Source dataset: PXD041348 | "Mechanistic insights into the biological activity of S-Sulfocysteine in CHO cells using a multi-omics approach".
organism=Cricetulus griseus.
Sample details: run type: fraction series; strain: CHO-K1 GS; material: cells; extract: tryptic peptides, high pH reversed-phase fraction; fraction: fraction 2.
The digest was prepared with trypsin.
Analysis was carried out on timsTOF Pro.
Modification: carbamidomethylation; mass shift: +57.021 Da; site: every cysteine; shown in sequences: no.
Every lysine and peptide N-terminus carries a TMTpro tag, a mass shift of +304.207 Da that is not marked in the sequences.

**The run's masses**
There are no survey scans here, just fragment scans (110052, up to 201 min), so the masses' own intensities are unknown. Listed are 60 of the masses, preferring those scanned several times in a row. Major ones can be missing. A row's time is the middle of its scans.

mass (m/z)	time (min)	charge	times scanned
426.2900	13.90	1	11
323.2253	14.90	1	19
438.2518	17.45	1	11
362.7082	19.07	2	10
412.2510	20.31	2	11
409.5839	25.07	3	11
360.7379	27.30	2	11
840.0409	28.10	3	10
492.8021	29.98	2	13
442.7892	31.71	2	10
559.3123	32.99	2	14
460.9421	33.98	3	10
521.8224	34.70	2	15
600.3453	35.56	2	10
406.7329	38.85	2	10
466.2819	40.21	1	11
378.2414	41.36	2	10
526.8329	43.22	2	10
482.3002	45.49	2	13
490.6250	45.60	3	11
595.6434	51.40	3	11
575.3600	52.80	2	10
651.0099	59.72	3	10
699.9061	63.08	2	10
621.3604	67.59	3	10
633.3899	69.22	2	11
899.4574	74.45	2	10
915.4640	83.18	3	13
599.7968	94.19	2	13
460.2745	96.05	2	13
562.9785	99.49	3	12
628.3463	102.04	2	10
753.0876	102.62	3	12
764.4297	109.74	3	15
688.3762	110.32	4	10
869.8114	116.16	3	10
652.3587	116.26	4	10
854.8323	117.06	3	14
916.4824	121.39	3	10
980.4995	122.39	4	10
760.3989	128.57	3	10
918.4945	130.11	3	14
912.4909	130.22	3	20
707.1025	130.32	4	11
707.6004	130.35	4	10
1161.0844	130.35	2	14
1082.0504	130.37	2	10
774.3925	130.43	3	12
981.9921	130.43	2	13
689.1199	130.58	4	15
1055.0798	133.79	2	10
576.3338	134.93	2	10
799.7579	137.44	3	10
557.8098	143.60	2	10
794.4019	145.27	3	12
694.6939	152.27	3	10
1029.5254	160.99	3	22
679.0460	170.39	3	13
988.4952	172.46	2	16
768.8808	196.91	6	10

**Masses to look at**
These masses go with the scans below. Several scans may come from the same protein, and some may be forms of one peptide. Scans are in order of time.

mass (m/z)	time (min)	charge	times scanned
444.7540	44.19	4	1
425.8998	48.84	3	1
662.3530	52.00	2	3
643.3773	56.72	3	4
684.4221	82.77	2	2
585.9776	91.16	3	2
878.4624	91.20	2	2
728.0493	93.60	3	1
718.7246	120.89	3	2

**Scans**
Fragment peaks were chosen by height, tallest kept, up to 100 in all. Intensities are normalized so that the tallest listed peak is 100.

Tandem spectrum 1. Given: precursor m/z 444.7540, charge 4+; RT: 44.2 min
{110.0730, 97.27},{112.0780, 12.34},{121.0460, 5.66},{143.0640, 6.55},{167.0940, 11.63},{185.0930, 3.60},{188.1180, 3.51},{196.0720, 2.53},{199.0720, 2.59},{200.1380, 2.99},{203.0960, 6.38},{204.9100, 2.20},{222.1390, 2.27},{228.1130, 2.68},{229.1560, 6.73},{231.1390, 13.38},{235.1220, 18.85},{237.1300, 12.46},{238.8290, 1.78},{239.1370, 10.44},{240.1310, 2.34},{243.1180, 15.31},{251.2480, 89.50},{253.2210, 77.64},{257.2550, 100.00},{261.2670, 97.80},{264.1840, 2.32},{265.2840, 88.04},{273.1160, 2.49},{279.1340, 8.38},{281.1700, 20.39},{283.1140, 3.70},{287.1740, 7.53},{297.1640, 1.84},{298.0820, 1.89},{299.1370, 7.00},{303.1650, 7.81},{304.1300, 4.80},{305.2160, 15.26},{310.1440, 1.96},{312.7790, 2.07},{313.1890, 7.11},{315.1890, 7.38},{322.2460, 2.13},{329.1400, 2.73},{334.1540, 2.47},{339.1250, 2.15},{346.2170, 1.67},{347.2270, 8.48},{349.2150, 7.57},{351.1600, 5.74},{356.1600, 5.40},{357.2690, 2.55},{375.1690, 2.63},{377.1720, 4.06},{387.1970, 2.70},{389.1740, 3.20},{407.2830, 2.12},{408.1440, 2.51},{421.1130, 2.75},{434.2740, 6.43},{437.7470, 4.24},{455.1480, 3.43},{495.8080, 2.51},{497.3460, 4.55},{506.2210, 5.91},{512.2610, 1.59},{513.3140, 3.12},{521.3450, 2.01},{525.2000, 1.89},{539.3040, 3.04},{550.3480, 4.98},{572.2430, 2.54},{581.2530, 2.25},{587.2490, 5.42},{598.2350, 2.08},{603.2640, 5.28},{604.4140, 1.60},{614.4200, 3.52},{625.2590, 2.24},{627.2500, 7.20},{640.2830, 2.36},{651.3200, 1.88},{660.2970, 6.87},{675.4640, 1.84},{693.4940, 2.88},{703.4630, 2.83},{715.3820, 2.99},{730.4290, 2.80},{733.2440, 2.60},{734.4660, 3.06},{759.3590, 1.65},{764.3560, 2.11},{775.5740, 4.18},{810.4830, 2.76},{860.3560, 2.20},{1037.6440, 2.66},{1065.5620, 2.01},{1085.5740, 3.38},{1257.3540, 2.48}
ID: EKLHGPDSER
Certainty: highly likely
Fragment ions: 506.22 y4 | 603.26 y5 | 660.30 y6 | 550.35 b4-NH3++ | 110.07 immonium H | 305.22 intact tag

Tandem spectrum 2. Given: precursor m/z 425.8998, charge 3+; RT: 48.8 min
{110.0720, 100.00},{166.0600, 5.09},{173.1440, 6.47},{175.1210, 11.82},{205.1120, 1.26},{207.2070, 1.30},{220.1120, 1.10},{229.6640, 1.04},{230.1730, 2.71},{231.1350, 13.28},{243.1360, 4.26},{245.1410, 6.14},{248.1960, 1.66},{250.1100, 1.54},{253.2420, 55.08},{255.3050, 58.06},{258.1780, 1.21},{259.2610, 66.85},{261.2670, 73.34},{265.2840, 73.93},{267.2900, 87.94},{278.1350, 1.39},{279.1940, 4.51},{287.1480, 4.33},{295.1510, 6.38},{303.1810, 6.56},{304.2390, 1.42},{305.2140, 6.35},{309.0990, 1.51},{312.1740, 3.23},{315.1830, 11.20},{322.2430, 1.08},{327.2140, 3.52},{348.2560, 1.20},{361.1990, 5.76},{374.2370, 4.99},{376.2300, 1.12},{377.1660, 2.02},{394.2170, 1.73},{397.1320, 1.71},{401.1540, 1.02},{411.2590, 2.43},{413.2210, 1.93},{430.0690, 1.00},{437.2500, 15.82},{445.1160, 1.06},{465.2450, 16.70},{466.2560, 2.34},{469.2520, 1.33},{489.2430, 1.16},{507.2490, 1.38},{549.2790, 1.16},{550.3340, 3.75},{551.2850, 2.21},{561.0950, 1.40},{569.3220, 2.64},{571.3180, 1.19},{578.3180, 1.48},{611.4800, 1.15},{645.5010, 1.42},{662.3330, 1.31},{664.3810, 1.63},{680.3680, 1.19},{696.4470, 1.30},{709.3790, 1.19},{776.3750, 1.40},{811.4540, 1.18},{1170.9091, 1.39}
ID: CIFTQFR
Certainty: about even
Fragment ions: 175.12 y1 | 551.29 y4 | 811.45 y6 | 465.25 b1 | 578.32 b2 | 437.25 a1 | 550.33 a2 | 305.21 intact tag

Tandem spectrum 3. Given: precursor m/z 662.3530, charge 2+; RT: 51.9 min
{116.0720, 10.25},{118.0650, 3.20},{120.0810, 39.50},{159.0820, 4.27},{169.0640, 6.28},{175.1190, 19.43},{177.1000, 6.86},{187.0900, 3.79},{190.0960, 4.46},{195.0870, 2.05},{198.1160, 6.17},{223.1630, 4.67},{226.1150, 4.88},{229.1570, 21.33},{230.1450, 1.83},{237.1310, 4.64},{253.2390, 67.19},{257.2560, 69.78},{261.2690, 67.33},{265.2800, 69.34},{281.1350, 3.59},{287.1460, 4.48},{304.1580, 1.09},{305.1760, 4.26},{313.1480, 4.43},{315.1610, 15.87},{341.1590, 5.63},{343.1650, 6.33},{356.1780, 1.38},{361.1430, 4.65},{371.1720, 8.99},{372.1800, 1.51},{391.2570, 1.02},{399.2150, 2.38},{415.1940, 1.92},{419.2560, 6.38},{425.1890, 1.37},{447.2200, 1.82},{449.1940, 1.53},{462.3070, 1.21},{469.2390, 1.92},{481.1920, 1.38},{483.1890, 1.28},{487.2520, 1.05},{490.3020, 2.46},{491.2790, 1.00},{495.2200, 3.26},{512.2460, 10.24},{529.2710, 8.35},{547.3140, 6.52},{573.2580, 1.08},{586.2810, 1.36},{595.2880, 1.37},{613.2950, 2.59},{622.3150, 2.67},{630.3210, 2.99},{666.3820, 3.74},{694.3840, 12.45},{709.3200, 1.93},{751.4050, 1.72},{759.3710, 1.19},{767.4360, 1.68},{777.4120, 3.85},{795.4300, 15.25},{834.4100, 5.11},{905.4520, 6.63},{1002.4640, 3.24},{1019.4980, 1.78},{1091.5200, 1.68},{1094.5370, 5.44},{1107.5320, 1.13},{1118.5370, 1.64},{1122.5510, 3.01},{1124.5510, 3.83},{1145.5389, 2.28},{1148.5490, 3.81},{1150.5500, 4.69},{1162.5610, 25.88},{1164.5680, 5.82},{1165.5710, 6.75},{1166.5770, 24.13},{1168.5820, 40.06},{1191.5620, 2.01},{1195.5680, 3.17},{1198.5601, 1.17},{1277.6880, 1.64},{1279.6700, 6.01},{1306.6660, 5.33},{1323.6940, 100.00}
ID: NAGFTPQER
Certainty: almost certain
Fragment ions: 175.12 y1 | 304.16 y2 | 529.27 y4 | 630.32 y5 | 834.41 y7 | 905.45 y8 | 419.26 b1 | 490.30 b2 | 547.31 b3 | 694.38 b4 | 795.43 b5 | 415.19 y3-NH3 | 512.25 y4-NH3 | 613.30 y5-NH3 | 759.37 y6-H2O | 777.41 b5-H2O | 391.26 a1 | 462.31 a2 | 767.44 a5 | 1323.69 precursor | 120.08 immonium F

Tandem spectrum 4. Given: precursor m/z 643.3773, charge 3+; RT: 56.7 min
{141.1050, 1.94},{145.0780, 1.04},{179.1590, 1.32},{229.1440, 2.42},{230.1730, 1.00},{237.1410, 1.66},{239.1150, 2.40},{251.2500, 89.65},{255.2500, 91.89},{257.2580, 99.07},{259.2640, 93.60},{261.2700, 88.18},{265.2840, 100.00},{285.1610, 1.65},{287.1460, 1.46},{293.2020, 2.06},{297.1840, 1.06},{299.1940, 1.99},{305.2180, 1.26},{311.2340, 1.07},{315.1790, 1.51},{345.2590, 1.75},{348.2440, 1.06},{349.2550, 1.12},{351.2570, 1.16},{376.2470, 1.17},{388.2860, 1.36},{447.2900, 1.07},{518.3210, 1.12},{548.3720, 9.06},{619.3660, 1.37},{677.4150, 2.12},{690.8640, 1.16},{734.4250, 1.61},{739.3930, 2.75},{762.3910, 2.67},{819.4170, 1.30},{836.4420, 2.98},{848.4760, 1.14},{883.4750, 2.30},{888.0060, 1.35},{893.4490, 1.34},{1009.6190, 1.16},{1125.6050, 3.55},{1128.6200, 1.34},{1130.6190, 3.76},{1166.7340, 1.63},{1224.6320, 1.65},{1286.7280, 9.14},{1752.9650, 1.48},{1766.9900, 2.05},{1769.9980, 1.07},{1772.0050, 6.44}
ID: AAAEDGKEPK
Certainty: highly likely
Fragment ions: 548.37 y2 | 677.42 y3 | 1166.73 y5 | 376.25 b1 | 447.29 b2 | 518.32 b3 | 762.39 b5 | 819.42 b6

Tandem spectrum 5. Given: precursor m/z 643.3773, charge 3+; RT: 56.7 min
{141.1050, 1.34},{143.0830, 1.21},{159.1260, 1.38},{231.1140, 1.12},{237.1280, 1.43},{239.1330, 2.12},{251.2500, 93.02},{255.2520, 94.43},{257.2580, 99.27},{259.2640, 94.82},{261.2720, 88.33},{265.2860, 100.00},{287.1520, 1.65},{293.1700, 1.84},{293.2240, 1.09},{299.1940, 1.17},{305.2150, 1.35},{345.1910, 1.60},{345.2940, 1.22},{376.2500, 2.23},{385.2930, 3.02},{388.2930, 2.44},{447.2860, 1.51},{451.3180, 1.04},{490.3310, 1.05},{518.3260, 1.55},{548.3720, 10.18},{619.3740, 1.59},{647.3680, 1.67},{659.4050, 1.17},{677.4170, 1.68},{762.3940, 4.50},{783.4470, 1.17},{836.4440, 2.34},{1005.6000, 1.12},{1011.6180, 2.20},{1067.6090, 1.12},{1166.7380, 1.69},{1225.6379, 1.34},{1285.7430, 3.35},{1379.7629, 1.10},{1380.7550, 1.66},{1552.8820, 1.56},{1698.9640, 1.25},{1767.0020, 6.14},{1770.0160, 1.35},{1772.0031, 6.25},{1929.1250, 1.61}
Same precursor as scan 4 and at about the same time. The peaks in common include that scan's b1, b2, b3, b5, y2, y3 and y5.
ID: AAAEDGKEPK
Certainty: highly likely
Fragment ions: 451.32 y1 | 548.37 y2 | 677.42 y3 | 1166.74 y5 | 1552.88 y9 | 376.25 b1 | 447.29 b2 | 518.33 b3 | 647.37 b4 | 762.39 b5 | 1380.76 b8 | 659.41 y3-H2O | 490.33 a3 | 619.37 a4 | 305.22 intact tag

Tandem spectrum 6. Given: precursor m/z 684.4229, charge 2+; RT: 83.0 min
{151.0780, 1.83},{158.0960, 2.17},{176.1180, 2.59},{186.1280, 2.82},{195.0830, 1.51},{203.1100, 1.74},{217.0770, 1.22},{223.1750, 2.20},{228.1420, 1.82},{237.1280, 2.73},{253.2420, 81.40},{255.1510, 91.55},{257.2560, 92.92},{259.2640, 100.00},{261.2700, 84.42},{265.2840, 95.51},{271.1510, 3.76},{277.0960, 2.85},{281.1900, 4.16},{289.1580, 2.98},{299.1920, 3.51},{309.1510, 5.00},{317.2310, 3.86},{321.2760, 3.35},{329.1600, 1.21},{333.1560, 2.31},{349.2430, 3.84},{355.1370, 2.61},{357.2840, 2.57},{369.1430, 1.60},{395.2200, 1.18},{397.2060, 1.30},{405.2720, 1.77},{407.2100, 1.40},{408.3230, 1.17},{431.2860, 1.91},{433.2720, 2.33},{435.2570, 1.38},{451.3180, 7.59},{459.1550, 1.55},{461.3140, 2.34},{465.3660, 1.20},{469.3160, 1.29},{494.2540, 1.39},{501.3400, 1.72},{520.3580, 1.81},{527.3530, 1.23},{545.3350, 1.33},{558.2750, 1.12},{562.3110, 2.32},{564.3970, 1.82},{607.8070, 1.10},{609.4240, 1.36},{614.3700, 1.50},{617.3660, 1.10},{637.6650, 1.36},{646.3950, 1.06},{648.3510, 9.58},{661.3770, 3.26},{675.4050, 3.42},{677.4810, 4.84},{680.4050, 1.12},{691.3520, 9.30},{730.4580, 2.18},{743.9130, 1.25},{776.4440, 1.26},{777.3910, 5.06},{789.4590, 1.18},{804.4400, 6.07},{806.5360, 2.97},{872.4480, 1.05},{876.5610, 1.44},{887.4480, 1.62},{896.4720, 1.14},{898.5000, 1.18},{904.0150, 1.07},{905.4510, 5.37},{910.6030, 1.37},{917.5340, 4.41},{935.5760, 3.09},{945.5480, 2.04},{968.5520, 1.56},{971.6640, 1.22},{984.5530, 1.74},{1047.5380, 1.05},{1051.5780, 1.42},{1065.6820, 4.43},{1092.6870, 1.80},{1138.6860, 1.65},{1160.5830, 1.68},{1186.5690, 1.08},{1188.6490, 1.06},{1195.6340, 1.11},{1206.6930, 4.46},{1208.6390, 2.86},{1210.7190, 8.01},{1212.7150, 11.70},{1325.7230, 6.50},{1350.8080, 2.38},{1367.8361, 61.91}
ID: AGEELLK
Certainty: highly likely
Fragment ions: 451.32 y1 | 564.40 y2 | 677.48 y3 | 806.54 y4 | 935.58 y5 | 433.27 b2 | 562.31 b3 | 691.35 b4 | 804.44 b5 | 917.53 b6 | 405.27 a2 | 776.44 a5 | 675.41 precursor-H2O++ | 1367.84 precursor

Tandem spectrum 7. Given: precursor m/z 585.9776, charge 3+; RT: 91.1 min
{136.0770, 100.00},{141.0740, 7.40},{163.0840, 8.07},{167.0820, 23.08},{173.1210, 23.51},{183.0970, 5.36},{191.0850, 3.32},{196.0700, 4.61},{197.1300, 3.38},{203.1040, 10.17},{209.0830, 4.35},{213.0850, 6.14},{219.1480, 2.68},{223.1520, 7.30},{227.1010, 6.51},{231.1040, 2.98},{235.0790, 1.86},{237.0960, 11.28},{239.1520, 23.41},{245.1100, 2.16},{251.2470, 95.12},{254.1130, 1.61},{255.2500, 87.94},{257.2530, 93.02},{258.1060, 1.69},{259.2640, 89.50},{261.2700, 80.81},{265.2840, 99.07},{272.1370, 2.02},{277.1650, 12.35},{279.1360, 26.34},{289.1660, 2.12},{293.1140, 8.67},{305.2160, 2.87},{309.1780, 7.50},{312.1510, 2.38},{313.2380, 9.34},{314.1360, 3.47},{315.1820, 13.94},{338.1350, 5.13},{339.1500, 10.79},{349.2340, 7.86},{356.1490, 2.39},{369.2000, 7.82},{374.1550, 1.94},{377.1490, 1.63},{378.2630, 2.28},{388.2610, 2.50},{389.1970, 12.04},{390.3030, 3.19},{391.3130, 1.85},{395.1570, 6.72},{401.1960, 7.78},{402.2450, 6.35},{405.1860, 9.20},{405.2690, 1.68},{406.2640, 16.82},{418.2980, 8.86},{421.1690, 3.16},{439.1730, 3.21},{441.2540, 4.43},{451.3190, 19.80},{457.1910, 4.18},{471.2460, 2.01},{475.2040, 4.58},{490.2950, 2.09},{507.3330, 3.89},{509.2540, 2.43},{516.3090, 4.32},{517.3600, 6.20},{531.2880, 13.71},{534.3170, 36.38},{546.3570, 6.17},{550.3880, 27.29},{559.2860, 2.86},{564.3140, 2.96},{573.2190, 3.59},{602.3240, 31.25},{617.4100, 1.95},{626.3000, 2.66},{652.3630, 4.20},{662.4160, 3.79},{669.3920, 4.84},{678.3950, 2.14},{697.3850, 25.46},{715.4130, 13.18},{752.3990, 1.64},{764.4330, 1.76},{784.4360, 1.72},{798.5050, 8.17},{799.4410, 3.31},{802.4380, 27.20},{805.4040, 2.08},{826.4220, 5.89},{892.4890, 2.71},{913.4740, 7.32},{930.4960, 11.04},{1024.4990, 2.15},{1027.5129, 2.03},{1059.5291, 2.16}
ID: TQYEQSLAELNR
Certainty: almost certain
Fragment ions: 289.17 y2 | 402.25 y3 | 531.29 y4 | 602.32 y5 | 715.41 y6 | 802.44 y7 | 930.50 y8 | 1059.53 y9 | 406.26 b1 | 534.32 b2 | 697.39 b3 | 826.42 b4 | 272.14 y2-NH3 | 784.44 y7-H2O | 913.47 y8-NH3 | 516.31 b2-H2O | 1024.50 b6-NH3 | 378.26 a1 | 669.39 a3 | 421.17 internal QYE | 136.08 immonium Y | 305.22 intact tag

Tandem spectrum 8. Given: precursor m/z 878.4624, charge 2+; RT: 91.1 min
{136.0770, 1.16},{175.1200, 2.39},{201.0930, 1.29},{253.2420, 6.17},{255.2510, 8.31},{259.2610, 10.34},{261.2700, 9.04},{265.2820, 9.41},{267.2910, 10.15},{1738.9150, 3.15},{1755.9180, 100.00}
ID: TQYEQSLAELNR
Certainty: about even
Fragment ions: 175.12 y1 | 1755.92 precursor | 136.08 immonium Y

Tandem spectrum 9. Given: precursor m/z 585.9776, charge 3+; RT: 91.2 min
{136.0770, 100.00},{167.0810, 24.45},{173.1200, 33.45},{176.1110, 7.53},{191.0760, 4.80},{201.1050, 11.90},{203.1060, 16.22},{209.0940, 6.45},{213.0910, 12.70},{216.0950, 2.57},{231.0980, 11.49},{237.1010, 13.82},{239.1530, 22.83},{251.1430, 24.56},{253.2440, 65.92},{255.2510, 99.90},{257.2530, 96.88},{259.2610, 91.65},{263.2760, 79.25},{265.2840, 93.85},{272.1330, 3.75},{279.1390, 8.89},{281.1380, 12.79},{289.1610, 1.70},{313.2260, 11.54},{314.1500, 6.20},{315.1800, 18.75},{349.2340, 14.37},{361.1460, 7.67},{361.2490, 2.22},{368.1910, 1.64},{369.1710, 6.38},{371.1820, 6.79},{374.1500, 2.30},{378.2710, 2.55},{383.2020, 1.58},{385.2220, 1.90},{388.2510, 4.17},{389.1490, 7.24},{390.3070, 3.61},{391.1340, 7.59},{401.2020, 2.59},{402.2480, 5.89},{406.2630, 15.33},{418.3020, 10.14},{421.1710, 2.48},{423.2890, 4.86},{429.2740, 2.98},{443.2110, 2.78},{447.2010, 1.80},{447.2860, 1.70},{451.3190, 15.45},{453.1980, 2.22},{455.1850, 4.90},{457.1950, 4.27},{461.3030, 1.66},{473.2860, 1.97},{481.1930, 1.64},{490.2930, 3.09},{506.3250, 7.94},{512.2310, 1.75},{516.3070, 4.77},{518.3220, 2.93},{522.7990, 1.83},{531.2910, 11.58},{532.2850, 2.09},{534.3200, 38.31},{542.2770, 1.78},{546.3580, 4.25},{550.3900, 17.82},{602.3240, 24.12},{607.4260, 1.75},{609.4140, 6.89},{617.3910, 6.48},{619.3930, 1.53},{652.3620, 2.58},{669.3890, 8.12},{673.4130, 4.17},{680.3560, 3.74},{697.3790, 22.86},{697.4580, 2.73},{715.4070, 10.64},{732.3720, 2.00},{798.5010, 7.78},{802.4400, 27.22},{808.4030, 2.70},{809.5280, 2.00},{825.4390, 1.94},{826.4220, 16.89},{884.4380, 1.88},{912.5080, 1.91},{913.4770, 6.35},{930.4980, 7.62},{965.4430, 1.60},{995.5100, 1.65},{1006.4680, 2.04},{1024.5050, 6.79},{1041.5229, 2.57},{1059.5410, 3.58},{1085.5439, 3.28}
The same precursor as scan 7 and at about the same time. Shared peaks include scan 7's y2, y3, y4, y5, y6, y7, y8 and y9.
ID: TQYEQSLAELNR
Certainty: almost certain
Fragment ions: 289.16 y2 | 402.25 y3 | 531.29 y4 | 602.32 y5 | 715.41 y6 | 802.44 y7 | 930.50 y8 | 1059.54 y9 | 406.26 b1 | 534.32 b2 | 697.38 b3 | 826.42 b4 | 1041.52 b6 | 272.13 y2-NH3 | 385.22 y3-NH3 | 913.48 y8-NH3 | 516.31 b2-H2O | 680.36 b3-NH3 | 378.27 a1 | 506.33 a2 | 669.39 a3 | 401.20 internal SLAE | 421.17 internal QYE | 136.08 immonium Y

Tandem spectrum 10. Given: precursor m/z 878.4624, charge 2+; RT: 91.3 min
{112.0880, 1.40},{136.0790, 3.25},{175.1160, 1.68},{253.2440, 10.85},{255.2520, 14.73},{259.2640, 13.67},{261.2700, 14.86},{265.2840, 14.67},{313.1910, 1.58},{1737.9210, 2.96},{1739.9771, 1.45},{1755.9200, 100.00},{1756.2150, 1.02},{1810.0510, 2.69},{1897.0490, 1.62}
ID: TQYEQSLAELNR
Certainty: about even
Fragment ions: 175.12 y1 | 1755.92 precursor | 112.09 immonium R-NH3

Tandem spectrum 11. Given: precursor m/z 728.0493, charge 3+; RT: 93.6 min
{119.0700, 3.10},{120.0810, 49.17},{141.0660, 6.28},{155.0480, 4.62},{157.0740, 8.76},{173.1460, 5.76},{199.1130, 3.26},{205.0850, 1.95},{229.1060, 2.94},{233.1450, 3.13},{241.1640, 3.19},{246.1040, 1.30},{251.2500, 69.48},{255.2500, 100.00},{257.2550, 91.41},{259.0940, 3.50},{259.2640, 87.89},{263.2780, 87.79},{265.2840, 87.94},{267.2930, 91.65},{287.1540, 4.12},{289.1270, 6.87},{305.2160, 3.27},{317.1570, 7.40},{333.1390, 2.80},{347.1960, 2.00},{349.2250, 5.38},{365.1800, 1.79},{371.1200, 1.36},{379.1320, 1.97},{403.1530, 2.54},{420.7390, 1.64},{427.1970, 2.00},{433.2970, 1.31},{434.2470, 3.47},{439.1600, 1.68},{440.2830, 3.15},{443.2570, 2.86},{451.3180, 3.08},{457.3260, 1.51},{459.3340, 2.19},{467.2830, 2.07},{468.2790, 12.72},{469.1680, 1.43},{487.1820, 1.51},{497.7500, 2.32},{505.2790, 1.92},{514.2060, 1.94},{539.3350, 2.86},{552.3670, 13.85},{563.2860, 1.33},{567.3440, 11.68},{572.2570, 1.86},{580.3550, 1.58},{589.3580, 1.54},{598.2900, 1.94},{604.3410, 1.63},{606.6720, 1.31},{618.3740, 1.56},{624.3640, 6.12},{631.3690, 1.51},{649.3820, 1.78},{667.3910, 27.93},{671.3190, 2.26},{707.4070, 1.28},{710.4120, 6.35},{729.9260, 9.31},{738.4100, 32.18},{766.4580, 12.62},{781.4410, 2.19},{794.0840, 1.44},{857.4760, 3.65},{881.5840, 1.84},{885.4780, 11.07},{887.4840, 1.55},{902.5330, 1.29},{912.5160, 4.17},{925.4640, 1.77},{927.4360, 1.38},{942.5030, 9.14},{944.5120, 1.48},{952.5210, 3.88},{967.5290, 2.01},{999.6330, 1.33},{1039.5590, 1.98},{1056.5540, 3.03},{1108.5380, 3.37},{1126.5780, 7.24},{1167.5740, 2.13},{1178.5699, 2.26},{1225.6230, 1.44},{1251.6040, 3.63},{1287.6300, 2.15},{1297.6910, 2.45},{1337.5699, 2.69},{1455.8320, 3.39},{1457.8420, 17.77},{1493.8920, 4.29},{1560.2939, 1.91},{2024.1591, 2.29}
ID: YVGNFGNSSGEVDTK
Certainty: almost certain
Fragment ions: 451.32 y1 | 552.37 y2 | 667.39 y3 | 766.46 y4 | 952.52 y6 | 1039.56 y7 | 1126.58 y8 | 468.28 b1 | 567.34 b2 | 624.36 b3 | 738.41 b4 | 885.48 b5 | 942.50 b6 | 1056.55 b7 | 1287.63 b10 | 649.38 y3-H2O | 925.46 b6-NH3 | 440.28 a1 | 710.41 a4 | 120.08 immonium F | 305.22 intact tag

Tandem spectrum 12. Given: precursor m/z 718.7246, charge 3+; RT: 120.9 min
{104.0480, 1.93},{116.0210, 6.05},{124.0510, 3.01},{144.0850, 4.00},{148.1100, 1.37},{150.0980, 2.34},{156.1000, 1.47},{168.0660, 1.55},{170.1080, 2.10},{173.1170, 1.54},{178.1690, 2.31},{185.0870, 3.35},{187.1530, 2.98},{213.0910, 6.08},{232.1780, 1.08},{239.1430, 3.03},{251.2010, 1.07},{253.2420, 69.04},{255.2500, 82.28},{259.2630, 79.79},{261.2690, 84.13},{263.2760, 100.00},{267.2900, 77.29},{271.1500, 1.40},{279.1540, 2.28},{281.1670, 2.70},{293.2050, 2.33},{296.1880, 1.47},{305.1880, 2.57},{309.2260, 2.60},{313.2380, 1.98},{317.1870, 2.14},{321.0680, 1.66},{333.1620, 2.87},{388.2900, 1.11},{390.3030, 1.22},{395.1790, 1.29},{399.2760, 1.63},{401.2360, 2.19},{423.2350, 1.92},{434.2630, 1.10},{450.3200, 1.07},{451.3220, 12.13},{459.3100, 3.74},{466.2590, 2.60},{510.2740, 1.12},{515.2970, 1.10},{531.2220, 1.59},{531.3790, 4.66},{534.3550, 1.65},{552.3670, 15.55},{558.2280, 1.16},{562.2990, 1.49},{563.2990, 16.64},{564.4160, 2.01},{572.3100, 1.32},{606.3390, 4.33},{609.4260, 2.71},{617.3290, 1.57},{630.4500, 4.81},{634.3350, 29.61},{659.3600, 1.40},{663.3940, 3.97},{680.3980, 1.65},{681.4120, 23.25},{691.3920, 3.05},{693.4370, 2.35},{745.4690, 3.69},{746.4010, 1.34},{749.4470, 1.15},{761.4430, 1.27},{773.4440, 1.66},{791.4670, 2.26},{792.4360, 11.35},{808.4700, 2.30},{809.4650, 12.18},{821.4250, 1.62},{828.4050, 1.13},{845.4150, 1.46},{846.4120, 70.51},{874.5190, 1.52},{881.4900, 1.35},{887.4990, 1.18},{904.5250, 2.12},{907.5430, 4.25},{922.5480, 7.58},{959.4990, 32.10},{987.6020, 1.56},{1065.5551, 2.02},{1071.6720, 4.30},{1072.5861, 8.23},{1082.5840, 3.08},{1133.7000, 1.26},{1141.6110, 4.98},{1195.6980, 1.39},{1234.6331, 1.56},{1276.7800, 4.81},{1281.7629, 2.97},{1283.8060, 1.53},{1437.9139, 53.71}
ID: EEAPDILCLQETK
Certainty: almost certain
Fragment ions: 451.32 y1 | 552.37 y2 | 681.41 y3 | 809.47 y4 | 922.55 y5 | 1082.58 y6 | 434.26 b1 | 563.30 b2 | 634.34 b3 | 846.41 b5 | 959.50 b6 | 1072.59 b7 | 534.36 y2-H2O | 663.39 y3-H2O | 791.47 y4-H2O | 792.44 y4-NH3 | 904.53 y5-H2O | 1065.56 y6-NH3 | 828.41 b5-H2O | 606.34 a3 | 531.22 internal CLQE

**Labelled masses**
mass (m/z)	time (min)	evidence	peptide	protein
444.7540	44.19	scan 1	EKLHGPDSER	Pacsin3
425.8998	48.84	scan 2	CIFTQFR (only a guess)	Polycystin-2-like protein 1 (G3HZA1), if the peptide is right
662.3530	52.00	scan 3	NAGFTPQER	APE
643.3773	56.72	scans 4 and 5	AAAEDGKEPK	APE
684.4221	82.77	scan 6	AGEELLK	Pacsin3
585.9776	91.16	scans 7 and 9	TQYEQSLAELNR	Pacsin3
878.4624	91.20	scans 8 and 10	TQYEQSLAELNR (uncertain)	Pacsin3, if the peptide is right
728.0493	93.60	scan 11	YVGNFGNSSGEVDTK	Polycystin-2-like protein 1 (G3HZA1)
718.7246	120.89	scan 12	EEAPDILCLQETK	APE

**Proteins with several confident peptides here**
- Scans 1, 6, 7 and 9: 3 peptides of Protein kinase C and casein kinase II substrate protein 3 (Pacsin3, G3GYK0). These scans cover residues 100-109, 204-215 and 388-394 of its 426 residues. Scans 8 and 10 may belong here too.
- Scans 3, 4, 5 and 12: 3 peptides of DNA repair nuclease/redox regulator APEX1 (APE, Q9Z2J2). These scans cover residues 8-17, 85-97 and 228-236 of its 317 residues.